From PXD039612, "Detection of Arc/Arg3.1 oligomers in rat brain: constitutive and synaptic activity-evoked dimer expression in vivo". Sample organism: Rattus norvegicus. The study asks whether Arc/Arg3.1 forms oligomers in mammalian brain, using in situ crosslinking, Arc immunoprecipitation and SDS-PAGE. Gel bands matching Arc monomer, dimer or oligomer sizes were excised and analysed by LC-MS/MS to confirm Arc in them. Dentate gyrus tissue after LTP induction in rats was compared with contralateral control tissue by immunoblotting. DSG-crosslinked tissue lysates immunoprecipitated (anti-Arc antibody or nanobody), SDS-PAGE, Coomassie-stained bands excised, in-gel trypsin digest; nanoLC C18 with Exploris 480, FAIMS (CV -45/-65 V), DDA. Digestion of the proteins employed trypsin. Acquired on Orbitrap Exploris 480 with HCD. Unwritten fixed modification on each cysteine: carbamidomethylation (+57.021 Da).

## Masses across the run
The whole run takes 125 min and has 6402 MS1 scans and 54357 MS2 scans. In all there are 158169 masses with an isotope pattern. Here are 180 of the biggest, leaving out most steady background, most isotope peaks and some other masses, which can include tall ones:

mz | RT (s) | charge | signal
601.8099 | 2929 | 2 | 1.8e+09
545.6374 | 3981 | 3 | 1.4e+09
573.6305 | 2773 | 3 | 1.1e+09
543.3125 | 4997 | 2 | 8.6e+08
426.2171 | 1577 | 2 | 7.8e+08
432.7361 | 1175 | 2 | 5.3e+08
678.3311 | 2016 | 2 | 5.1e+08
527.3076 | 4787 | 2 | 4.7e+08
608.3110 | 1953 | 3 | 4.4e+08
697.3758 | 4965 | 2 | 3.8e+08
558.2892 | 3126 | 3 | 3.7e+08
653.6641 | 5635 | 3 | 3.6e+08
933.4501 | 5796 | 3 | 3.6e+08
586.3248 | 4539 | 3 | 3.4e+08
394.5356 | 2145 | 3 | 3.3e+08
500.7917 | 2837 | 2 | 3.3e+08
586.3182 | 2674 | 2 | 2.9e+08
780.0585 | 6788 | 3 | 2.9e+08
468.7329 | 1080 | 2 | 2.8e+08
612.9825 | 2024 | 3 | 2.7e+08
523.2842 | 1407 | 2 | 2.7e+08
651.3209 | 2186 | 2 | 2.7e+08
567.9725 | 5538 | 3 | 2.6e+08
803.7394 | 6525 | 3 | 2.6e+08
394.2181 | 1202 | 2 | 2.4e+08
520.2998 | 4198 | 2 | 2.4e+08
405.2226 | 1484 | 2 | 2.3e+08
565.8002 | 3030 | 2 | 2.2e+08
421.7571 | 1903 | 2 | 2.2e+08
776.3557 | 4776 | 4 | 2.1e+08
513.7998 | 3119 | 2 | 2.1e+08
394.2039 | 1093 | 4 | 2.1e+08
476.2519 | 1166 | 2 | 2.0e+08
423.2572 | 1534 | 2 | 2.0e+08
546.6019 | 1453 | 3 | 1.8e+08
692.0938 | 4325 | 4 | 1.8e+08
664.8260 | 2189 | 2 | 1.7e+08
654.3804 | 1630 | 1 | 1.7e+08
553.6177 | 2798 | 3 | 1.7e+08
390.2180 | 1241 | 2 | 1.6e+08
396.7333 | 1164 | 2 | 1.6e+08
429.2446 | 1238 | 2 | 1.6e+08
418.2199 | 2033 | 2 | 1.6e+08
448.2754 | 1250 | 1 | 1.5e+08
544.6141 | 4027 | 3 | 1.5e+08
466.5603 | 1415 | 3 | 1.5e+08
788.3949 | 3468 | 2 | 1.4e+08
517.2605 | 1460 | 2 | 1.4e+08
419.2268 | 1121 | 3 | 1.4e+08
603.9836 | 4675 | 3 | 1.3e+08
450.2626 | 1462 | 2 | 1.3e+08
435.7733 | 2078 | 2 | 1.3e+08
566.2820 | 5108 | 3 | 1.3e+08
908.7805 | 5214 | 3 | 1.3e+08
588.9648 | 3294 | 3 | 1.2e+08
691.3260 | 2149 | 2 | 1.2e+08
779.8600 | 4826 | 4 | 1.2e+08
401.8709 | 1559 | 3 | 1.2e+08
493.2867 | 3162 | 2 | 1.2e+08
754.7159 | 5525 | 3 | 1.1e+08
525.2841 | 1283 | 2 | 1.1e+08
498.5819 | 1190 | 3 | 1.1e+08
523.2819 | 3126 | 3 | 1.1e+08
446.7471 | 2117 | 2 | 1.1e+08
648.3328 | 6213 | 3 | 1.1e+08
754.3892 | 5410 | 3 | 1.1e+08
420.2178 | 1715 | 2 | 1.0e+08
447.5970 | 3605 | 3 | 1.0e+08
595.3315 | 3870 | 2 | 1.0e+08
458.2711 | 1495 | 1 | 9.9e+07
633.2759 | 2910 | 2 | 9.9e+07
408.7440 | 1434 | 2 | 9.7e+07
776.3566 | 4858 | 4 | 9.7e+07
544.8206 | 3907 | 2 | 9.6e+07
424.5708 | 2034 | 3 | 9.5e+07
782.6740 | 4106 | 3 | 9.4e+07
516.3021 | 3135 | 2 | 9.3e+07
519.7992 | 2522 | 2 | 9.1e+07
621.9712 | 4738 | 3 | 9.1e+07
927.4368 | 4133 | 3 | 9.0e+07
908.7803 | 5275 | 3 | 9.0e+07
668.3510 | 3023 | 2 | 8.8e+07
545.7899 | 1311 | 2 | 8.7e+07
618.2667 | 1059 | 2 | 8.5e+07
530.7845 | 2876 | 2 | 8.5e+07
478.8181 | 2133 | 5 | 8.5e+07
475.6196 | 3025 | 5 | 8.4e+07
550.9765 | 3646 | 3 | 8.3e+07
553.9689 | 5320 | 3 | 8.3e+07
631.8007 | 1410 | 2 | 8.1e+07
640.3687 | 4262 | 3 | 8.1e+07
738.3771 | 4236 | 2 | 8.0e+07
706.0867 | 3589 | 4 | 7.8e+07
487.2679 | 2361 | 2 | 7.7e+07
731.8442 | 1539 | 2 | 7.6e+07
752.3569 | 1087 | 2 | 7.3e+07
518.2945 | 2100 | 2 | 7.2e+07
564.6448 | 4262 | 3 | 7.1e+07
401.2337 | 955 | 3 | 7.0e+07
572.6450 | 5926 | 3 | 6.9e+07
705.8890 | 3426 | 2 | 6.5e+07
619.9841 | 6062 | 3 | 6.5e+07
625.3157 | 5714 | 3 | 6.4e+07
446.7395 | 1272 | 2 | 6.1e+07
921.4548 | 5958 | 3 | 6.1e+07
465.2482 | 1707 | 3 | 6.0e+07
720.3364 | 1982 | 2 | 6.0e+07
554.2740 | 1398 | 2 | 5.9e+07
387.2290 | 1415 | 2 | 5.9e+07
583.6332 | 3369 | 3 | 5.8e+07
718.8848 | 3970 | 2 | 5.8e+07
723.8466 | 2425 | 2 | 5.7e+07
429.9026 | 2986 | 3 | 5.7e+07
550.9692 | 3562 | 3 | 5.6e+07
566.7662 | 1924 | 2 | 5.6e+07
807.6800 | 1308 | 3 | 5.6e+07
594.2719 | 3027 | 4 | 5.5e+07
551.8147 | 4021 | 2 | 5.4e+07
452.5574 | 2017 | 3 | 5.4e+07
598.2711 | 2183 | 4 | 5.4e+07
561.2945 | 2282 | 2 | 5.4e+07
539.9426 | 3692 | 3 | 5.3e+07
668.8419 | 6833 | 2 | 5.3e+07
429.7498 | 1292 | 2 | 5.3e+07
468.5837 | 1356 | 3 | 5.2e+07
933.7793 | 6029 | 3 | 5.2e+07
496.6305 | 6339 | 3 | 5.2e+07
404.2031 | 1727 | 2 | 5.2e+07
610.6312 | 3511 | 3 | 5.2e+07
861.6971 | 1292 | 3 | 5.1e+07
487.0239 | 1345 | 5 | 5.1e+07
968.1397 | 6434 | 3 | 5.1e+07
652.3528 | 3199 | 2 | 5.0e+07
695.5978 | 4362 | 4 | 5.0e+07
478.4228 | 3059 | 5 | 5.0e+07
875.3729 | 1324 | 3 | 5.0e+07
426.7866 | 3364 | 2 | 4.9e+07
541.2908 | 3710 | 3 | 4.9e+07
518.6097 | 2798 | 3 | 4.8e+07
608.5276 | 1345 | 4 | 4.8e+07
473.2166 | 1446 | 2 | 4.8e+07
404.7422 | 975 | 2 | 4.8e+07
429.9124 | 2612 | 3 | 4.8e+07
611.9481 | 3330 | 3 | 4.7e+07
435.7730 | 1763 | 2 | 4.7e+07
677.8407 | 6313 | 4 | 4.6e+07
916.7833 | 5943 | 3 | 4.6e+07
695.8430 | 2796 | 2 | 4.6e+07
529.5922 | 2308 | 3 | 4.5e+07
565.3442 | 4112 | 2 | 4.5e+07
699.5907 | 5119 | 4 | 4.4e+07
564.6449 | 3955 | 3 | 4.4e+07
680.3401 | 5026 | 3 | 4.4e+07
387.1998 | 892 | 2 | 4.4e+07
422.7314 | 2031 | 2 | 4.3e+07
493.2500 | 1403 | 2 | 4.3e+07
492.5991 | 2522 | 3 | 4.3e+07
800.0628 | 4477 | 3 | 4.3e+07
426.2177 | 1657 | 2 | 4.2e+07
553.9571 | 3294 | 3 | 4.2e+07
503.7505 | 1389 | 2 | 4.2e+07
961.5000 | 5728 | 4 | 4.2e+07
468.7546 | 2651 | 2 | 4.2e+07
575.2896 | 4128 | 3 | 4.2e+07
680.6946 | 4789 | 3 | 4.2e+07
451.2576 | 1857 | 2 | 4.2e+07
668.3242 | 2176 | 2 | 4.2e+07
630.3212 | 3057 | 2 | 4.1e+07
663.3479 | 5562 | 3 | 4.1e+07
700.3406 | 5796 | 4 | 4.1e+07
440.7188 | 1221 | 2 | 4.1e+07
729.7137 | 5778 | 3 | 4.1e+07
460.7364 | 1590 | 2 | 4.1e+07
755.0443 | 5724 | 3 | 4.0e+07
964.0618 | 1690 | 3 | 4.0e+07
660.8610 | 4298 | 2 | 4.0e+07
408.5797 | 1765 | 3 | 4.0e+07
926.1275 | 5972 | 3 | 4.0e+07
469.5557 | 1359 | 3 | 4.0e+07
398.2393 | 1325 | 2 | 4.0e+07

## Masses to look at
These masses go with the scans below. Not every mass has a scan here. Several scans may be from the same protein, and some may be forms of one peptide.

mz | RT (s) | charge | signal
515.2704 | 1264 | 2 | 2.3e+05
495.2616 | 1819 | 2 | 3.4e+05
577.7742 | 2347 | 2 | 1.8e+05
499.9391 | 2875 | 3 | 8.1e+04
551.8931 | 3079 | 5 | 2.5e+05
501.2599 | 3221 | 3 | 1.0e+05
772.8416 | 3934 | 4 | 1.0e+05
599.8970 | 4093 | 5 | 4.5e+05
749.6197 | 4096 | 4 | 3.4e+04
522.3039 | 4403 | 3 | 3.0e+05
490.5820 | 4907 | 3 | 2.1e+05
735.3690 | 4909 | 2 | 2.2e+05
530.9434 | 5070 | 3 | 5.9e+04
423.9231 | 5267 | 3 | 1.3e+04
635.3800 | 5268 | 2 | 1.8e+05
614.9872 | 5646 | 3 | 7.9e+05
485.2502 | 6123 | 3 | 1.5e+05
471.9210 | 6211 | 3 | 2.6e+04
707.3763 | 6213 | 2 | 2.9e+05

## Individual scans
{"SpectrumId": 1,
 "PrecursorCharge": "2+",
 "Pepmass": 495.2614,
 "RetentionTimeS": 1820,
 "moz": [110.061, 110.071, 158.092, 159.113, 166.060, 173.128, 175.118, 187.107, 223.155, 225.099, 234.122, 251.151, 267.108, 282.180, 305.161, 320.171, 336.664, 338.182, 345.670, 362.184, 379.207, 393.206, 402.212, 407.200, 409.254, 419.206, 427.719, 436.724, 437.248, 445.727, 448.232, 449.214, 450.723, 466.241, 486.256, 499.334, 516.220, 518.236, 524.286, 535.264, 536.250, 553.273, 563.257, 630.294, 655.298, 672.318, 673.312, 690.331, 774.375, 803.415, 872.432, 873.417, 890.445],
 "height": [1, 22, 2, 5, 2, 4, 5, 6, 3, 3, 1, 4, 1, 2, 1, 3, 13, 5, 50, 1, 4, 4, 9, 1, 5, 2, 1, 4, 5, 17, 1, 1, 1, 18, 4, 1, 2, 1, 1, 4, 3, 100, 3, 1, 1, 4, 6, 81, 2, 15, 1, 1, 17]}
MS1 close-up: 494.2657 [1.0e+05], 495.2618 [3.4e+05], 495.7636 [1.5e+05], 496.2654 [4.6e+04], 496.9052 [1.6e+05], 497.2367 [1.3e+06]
Peak assignments:
- 110.07: imm(H)
- 158.09: y1-NH3
- 159.11: a2
- 175.12: y1
- 187.11: b2
- 223.16: internal-IH-CO
- 225.10: internal-HS
- 251.15: internal-IH
- 282.18: b3-H2O
- 305.16: y2-NH3
- 320.17: internal-SIH-H2O
- 336.66: y6-H2O^2+
- 338.18: internal-SIH
- 345.67: y6^2+
- 362.18: y3-NH3
- 379.21: y3
- 393.21: y7-H2O^2+
- 402.21: y7^2+
- 409.25: a4
- 436.72: y8-H2O^2+
- 437.25: b4
- 445.73: y8^2+
- 448.23: y4-H2O
- 449.21: y4-NH3
- 466.24: y4
- 486.26: p-H2O^2+
- 524.29: b5
- 535.26: y5-H2O
- 536.25: y5-NH3
- 553.27: y5
- 672.32: y6-H2O
- 673.31: y6-NH3
- 690.33: y6
- 803.42: y7
- 872.43: y8-H2O
- 873.42: y8-NH3
- 890.45: y8
Candidate sequences:
1. VSIHSSGFR, high
From: Spliceosome RNA helicase Ddx39b (Ddx39b, Q63413) (or a close relative)

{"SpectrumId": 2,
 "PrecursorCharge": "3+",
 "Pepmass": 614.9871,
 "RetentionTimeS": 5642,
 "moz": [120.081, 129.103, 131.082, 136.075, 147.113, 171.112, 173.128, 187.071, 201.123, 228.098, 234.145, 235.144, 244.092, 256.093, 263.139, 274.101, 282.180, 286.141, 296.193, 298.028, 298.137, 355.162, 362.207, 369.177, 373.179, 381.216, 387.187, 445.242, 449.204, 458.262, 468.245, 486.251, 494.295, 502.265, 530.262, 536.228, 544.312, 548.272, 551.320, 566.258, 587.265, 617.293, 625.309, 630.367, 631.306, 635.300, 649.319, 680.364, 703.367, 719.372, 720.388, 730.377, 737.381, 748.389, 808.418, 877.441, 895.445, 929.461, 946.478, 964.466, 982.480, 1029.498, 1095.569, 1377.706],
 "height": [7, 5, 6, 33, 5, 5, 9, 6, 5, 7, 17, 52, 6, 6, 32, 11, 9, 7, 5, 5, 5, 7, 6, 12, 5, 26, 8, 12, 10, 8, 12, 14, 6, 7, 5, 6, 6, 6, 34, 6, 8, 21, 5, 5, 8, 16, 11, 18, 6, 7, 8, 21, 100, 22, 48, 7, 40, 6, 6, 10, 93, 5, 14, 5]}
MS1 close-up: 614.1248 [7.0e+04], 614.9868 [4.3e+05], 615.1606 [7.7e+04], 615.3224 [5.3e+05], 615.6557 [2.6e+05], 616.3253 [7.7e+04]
Peak assignments:
- 120.08: imm(F)
- 129.10: y1-H2O
- 136.08: imm(Y)
- 147.11: y1
- 171.11: internal-VA
- 173.13: internal-SL-CO
- 187.07: internal-AD
- 201.12: internal-SL
- 234.15: y2
- 235.14: a2
- 244.09: internal-GEG
- 256.09: internal-ADS-H2O
- 263.14: b2
- 274.10: internal-ADS
- 286.14: internal-VAD
- 362.21: b3
- 381.22: y3
- 387.19: internal-ADSL
- 449.20: internal-YVAD
- 494.30: y4
- 530.26: b5-H2O
- 548.27: b5
- 551.32: y5
- 617.29: b6-H2O
- 635.30: b6
- 680.36: y6
- 719.37: y7-H2O
- 720.39: a7
- 730.38: b7-H2O
- 737.38: y7
- 748.39: b7
- 808.42: y8
- 877.44: y9-H2O
- 895.45: y9
- 964.47: y10-H2O
- 982.48: y10
- 1095.57: y11
Candidate sequences:
1. VYVADSLISSAGEGLFSK, high
From: Histone-lysine N-methyltransferase SETD7 (Setd7, A0A8I6A0F7)

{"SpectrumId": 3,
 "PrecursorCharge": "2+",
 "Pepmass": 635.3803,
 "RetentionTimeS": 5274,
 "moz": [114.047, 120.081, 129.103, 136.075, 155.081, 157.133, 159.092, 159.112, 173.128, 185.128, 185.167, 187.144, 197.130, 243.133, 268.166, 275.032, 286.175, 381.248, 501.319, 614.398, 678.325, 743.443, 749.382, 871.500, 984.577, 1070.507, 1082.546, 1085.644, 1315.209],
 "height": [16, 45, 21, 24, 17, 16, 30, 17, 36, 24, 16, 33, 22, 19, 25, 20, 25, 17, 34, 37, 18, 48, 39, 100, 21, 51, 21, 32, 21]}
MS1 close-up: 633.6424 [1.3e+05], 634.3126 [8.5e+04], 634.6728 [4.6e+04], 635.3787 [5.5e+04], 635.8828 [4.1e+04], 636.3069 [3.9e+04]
Peak assignments:
- 157.13: a2
- 185.13: b2
- 243.13: internal-EI
- 268.17: b3-H2O
- 286.18: b3
- 381.25: b4-H2O
- 501.32: y5
- 614.40: y6
- 743.44: y7
- 871.50: y8
- 984.58: y9
- 1085.64: y10
Candidate sequences:
1. ALTIQEIAALAR, high
From: RCG36585, isoform CRA_d (Fam131a, A6JS87)

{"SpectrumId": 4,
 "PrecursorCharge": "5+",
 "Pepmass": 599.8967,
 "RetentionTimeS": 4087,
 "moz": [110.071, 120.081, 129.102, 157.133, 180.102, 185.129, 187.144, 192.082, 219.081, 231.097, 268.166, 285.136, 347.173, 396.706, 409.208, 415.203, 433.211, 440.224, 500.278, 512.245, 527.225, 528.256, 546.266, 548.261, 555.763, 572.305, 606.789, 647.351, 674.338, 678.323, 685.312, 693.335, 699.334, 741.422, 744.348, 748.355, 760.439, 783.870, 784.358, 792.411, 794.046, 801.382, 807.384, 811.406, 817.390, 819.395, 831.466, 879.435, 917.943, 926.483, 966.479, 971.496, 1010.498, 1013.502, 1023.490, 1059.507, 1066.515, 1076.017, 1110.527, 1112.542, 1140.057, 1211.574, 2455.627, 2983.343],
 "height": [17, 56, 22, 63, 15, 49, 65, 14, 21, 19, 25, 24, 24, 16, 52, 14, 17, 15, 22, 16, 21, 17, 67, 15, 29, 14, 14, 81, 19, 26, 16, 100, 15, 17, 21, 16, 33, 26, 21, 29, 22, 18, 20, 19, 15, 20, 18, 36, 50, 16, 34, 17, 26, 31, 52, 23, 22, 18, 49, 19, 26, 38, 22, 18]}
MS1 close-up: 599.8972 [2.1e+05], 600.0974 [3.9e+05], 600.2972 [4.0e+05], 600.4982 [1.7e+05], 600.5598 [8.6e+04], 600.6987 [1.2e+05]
Peak assignments:
- 110.07: imm(H)
- 120.08: imm(F)
- 129.10: y1-H2O
- 157.13: a2
- 185.13: b2
- 219.08: internal-M[Oxidation]A
- 231.10: internal-TE
- 268.17: b3-H2O
- 285.14: internal-HF
- 347.17: y5^2+
- 396.71: y6^2+
- 409.21: y3
- 433.21: internal-ATLM[Oxidation]
- 440.22: y7^2+
- 512.25: y9^2+
- 528.26: y4-H2O
- 546.27: y4
- 555.76: y10^2+
- 693.34: y5
- 792.41: y6
- 817.39: b23^3+
- 879.44: y7
- 917.94: y16^2+
- 966.48: y8
- 1010.50: y18^2+
- 1023.49: y9
- 1066.52: y19-NH3^2+
- 1110.53: y10
- 1211.57: y11
Candidate sequences:
1. LATLM[Oxidation]ATEEGKPHFELTSGSSVFHFDK, fairly high
From: Histone-lysine N-methyltransferase SETD7 (Setd7, A0A8I6A0F7)

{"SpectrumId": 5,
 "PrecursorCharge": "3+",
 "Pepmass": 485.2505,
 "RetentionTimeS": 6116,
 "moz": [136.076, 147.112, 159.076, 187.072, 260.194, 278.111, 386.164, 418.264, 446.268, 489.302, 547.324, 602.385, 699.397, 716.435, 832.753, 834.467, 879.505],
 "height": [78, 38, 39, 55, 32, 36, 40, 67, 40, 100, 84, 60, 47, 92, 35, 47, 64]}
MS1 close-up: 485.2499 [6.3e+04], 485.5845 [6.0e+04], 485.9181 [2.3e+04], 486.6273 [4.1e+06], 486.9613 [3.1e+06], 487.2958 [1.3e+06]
Peak assignments:
- 136.08: imm(Y)
- 147.11: y1
- 159.08: a2
- 187.07: b2
- 260.19: y2
- 278.11: internal-YN
- 418.26: y4
- 489.30: y5
- 602.39: y6
- 699.40: y7-NH3
- 716.44: y7
- 879.51: y8
Candidate sequences:
1. DASGMLYNLASAIK, high
From: Serine/threonine-protein kinase DCLK1 (Dclk1, A0A8I5ZWQ8)

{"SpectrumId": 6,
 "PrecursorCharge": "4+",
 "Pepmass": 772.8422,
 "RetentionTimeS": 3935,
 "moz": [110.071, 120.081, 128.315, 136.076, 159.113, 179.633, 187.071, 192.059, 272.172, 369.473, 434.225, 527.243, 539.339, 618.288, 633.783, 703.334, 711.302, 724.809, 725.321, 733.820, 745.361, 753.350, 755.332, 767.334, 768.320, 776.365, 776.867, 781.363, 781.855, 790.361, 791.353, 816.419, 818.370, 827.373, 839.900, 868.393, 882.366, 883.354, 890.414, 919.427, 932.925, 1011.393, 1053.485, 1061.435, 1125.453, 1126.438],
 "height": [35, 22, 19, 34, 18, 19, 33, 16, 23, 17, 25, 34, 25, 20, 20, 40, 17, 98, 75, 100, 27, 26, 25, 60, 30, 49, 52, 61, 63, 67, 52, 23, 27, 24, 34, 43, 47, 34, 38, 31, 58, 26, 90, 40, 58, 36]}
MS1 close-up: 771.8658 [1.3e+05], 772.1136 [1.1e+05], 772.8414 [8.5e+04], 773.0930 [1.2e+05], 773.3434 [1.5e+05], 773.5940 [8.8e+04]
Peak assignments:
- 110.07: imm(H)
- 136.08: imm(Y)
- 187.07: internal-GE
- 434.23: y4
- 527.24: b8^2+
- 703.33: y7-CH4SO
- 724.81: b13-H2O^2+
- 733.82: b13^2+
- 753.35: b6
- 755.33: y14^2+
- 767.33: y7
- 781.36: b14-H2O^2+
- 790.36: b14^2+
- 839.90: b15^2+
- 868.39: b16^2+
- 882.37: y8
- 890.41: b7
- 932.93: b17^2+
- 1011.39: y9
- 1053.49: b8
- 1125.45: y10
Candidate sequences:
1. HGVCWIHYPDGGSLVGEVNEDGEM[Oxidation]TGEK, fairly high
From: Histone-lysine N-methyltransferase SETD7 (Setd7, A0A8I6A0F7)

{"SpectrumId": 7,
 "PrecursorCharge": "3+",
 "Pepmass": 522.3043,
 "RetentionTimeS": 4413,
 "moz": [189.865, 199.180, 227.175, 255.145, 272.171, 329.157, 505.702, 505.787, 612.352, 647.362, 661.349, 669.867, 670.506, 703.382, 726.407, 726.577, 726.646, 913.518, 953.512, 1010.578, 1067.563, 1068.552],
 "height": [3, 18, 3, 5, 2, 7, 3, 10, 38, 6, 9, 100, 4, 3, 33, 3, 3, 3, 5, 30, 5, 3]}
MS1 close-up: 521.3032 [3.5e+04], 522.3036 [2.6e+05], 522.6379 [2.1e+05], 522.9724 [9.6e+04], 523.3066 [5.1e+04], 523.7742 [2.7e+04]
Peak assignments:
- 199.18: a2
- 227.18: b2
- 255.15: y2-NH3
- 272.17: y2
- 329.16: internal-N[Deamidated]GR
- 505.79: y9^2+
- 612.35: y11^2+
- 647.36: b12^2+
- 661.35: y12-NH3^2+
- 669.87: y12^2+
- 703.38: y6
- 726.41: y13^2+
- 913.52: y8
- 1010.58: y9
Candidate sequences:
1. LLN[Deamidated]GRPPLGFLNPR, high
From: Tripeptidyl-peptidase 1 (Tpp1, Q9EQV6)

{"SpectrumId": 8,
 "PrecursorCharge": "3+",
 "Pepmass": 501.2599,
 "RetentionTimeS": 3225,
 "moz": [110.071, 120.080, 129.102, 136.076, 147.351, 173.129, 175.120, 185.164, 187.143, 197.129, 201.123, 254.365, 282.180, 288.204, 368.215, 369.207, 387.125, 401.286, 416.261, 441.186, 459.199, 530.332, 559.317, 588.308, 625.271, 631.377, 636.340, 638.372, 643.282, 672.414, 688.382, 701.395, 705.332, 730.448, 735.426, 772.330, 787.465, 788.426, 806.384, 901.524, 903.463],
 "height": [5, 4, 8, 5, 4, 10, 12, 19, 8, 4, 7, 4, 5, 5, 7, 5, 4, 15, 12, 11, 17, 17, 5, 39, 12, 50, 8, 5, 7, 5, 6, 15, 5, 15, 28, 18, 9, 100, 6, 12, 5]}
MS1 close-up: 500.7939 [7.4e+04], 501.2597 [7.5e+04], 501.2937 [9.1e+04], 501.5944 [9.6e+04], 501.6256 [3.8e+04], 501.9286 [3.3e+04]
Peak assignments:
- 110.07: imm(H)
- 136.08: imm(Y)
- 175.12: y1
- 288.20: y2
- 401.29: y3
- 441.19: b4-H2O
- 459.20: b4
- 530.33: y4
- 625.27: b6-H2O
- 631.38: y5
- 643.28: b6
- 730.45: y6
- 772.33: b7
Candidate sequences:
1. HAYSPSEVTEILR, high
From: Hexosaminidase D (Hexd, F1LR76)
Likely co-fragmented peptide: VLSIGDGIAR, charge 2, m/z 500.79; its peaks: y4 416.26, y6 588.31, y7 701.40, y8 788.43

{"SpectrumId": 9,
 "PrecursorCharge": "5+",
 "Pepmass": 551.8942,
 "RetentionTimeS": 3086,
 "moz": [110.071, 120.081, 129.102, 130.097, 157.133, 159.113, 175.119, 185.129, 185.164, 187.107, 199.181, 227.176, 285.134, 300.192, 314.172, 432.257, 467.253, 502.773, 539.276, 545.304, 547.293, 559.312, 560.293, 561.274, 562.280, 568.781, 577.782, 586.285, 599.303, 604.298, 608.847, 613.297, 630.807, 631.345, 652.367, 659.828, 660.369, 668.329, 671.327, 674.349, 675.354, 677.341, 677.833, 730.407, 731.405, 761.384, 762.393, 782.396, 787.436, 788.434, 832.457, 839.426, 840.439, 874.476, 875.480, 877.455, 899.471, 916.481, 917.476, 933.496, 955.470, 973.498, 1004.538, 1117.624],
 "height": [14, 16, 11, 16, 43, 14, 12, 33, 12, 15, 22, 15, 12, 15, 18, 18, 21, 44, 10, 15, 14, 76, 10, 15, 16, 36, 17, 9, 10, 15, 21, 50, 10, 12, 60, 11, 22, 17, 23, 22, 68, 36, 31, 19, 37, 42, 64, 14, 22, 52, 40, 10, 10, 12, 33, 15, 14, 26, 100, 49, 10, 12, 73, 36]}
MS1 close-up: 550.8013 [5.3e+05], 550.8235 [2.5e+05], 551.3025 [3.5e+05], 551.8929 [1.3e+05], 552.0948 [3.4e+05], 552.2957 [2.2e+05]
Peak assignments:
- 110.07: imm(H)
- 120.08: imm(F)
- 157.13: internal-IA-CO
- 159.11: internal-VS-CO
- 175.12: y1
- 185.13: internal-IA
- 187.11: internal-VS
- 285.13: b2
- 300.19: internal-SVI
- 432.26: y3
- 467.25: y8^2+
- 502.77: y9^2+
- 547.29: y4
- 559.31: y10^2+
- 568.78: b11-H2O^2+
- 577.78: b11^2+
- 604.30: b12-H2O^2+
- 608.85: y11^2+
- 613.30: b12^2+
- 652.37: y12^2+
- 660.37: y5
- 668.33: b14-H2O^2+
- 677.34: b14^2+
- 730.41: y14^2+
- 731.41: y6
- 761.38: b16-H2O^2+
- 782.40: b7
- 832.46: y7
- 916.48: y8-NH3
- 933.50: y8
- 1004.54: y9
- 1117.62: y10
Candidate sequences:
1. HFNTGPKPSSTAAGVSVIATTALDKER, high
From: Serine/threonine-protein kinase DCLK1 (Dclk1, A0A8I5ZWQ8)

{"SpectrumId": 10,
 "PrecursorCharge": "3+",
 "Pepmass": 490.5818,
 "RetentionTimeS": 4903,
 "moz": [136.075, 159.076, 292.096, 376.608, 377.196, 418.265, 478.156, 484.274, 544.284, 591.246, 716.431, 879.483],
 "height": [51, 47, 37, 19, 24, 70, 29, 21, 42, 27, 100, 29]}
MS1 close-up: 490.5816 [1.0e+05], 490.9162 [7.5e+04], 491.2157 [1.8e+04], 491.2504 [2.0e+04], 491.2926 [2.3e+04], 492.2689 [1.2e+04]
Peak assignments:
- 136.08: imm(Y)
- 159.08: a2
- 292.10: internal-SGM[Oxidation]
- 418.27: y4
- 478.16: b5
- 591.25: b6
- 716.43: y7
- 879.48: y8
Candidate sequences:
1. DASGM[Oxidation]LYNLASAIK, fairly high
From: Serine/threonine-protein kinase DCLK1 (Dclk1, A0A8I5ZWQ8)

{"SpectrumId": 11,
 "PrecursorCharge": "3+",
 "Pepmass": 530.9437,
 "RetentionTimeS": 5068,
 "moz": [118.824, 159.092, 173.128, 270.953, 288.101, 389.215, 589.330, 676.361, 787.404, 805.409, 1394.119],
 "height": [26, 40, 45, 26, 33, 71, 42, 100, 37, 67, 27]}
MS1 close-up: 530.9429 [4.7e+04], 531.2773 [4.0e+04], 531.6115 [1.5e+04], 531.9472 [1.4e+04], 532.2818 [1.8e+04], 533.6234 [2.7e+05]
Peak assignments:
- 159.09: imm(W)
- 173.13: a2
- 389.22: y3
- 589.33: y5
- 676.36: y6
- 787.40: y7-H2O
- 805.41: y7
Candidate sequences:
1. SLQLSAWESSIVDR, fairly high
From: MAP7 domain-containing protein 1 (Map7d1, A0A8I5ZM56)

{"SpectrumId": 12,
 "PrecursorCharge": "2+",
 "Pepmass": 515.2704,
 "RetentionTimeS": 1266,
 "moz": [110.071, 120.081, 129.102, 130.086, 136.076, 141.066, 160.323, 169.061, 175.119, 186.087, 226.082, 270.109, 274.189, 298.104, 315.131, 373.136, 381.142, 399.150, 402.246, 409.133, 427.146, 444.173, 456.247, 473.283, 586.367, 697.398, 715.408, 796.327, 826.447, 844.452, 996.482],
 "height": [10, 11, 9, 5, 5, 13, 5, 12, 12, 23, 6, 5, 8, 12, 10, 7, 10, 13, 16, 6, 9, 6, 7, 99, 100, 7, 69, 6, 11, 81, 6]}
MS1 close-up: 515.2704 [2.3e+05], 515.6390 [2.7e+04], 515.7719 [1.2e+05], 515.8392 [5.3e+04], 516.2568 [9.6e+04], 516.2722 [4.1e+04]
Peak assignments:
- 169.06: b2-NH3
- 175.12: y1
- 186.09: b2
- 274.19: y2
- 298.10: b3-NH3
- 315.13: b3
- 373.14: internal-NEE
- 402.25: y3
- 427.15: b4-NH3
- 444.17: b4
- 473.28: y4
- 586.37: y5
- 697.40: y6-H2O
- 715.41: y6
- 826.45: y7-H2O
- 844.45: y7
Candidate sequences:
1. ANEEIAQVR, high
From: Transforming, acidic coiled-coil containing protein 1 (Tacc1, A0ABK0LGK2)

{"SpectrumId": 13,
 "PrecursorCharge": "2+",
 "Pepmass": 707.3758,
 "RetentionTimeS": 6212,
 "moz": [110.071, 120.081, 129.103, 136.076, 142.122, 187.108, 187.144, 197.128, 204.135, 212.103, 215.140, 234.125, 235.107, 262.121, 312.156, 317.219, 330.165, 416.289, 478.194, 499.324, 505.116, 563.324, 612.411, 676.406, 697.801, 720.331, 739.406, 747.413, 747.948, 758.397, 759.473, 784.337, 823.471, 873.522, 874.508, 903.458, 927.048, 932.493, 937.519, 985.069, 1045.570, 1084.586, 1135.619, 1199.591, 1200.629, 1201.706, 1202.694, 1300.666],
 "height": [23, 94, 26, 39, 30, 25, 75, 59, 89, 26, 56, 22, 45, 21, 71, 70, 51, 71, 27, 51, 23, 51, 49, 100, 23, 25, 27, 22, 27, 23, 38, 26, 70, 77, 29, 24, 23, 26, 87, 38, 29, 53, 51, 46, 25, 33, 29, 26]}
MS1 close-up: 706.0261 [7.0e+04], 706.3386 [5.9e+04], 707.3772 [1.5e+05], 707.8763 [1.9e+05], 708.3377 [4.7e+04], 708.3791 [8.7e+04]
Peak assignments:
- 120.08: imm(F)
- 129.10: y1-H2O
- 187.11: y2-NH3
- 187.14: a2
- 197.13: b2-H2O
- 204.14: y2
- 215.14: b2
- 234.13: internal-FN-CO
- 262.12: internal-FN
- 312.16: b3-H2O
- 317.22: y3
- 330.17: b3
- 416.29: y4
- 478.19: internal-TDFN
- 499.32: y5-CH4SO
- 563.32: y5
- 612.41: y6-CH4SO
- 676.41: y6
- 720.33: b6-H2O
- 759.47: y7-CH4SO
- 823.47: y7
- 873.52: y8-CH4SO
- 937.52: y8
- 1084.59: y9
- 1135.62: y10-CH4SO
- 1300.67: y11
Candidate sequences:
1. LTDFNFLM[Oxidation]VLGK, high
From: Protein kinase C alpha type (Prkca, P05696) (or a close relative)

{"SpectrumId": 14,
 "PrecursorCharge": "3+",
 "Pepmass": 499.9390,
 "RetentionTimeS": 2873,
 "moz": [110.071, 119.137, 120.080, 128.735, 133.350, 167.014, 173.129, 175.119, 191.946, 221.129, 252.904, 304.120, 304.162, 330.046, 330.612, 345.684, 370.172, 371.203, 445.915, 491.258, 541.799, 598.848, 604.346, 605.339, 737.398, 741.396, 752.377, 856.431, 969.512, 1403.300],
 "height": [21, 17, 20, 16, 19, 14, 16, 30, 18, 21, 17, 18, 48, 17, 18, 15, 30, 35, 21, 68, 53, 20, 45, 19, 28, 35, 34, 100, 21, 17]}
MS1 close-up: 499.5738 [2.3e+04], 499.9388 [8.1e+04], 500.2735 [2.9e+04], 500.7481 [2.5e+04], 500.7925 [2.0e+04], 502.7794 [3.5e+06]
Peak assignments: nothing assigned
Candidate sequences: not identified

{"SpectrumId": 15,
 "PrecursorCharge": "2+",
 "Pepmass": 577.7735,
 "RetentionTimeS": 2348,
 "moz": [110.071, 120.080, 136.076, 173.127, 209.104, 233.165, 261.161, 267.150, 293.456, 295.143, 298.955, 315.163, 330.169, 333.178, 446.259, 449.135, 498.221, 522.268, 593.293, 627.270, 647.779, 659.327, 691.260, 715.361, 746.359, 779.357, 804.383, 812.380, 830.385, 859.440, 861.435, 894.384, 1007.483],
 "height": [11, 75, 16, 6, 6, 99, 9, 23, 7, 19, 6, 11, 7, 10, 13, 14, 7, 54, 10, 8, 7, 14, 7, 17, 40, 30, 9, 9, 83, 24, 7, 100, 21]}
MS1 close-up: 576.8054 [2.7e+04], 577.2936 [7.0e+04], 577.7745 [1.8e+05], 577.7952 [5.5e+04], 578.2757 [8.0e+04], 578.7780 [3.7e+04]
Peak assignments:
- 120.08: imm(F)
- 233.17: a2
- 261.16: b2
- 315.16: y3-H2O
- 333.18: y3
- 446.26: y4
- 449.14: internal-DGEM[Oxidation]
- 593.29: y5
- 715.36: y7-CH4SO
- 779.36: y7
- 830.39: y8-CH4SO
- 894.38: y8
- 1007.48: y9
Candidate sequences:
1. FIDGEM[Oxidation]LEGK, high
From: Histone-lysine N-methyltransferase SETD7 (Setd7, A0A8I6A0F7)

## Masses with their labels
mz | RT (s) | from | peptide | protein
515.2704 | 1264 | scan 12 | ANEEIAQVR | Tacc1
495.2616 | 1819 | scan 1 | VSIHSSGFR | Ddx39b (or a close relative)
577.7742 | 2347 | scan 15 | FIDGEM[Oxidation]LEGK | Setd7
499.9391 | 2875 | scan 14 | unlabelled | -
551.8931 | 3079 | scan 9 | HFNTGPKPSSTAAGVSVIATTALDKER | Dclk1
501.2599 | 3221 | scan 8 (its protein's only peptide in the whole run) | HAYSPSEVTEILR | Hexd (rests on one peptide)
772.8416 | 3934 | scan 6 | HGVCWIHYPDGGSLVGEVNEDGEM[Oxidation]TGEK | Setd7
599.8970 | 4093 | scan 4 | LATLM[Oxidation]ATEEGKPHFELTSGSSVFHFDK | Setd7
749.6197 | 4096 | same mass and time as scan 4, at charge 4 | LATLM[Oxidation]ATEEGKPHFELTSGSSVFHFDK | Setd7
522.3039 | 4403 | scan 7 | LLN[Deamidated]GRPPLGFLNPR | Tpp1
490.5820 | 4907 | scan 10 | DASGM[Oxidation]LYNLASAIK | Dclk1
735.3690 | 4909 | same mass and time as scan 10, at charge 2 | DASGM[Oxidation]LYNLASAIK | Dclk1
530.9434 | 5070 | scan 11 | SLQLSAWESSIVDR | Map7d1
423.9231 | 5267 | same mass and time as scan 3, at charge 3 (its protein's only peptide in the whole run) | ALTIQEIAALAR | Fam131a (rests on one peptide)
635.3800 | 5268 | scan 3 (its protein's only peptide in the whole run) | ALTIQEIAALAR | Fam131a (rests on one peptide)
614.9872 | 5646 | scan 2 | VYVADSLISSAGEGLFSK | Setd7
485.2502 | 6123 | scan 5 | DASGMLYNLASAIK | Dclk1
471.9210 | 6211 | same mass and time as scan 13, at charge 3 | LTDFNFLM[Oxidation]VLGK | Prkca (or a close relative)
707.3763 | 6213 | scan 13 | LTDFNFLM[Oxidation]VLGK | Prkca (or a close relative)

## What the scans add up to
- Scans 2, 4, 6 and 15: 4 peptides of Histone-lysine N-methyltransferase SETD7 (Setd7, A0A8I6A0F7). These scans cover residues 117-144, 160-196 and 217-234 of its 367 residues.
- Scans 5, 9 and 10: 2 peptides of Serine/threonine-protein kinase DCLK1 (Dclk1, A0A8I5ZWQ8). These scans cover residues 503-516 and 684-710 of its 756 residues.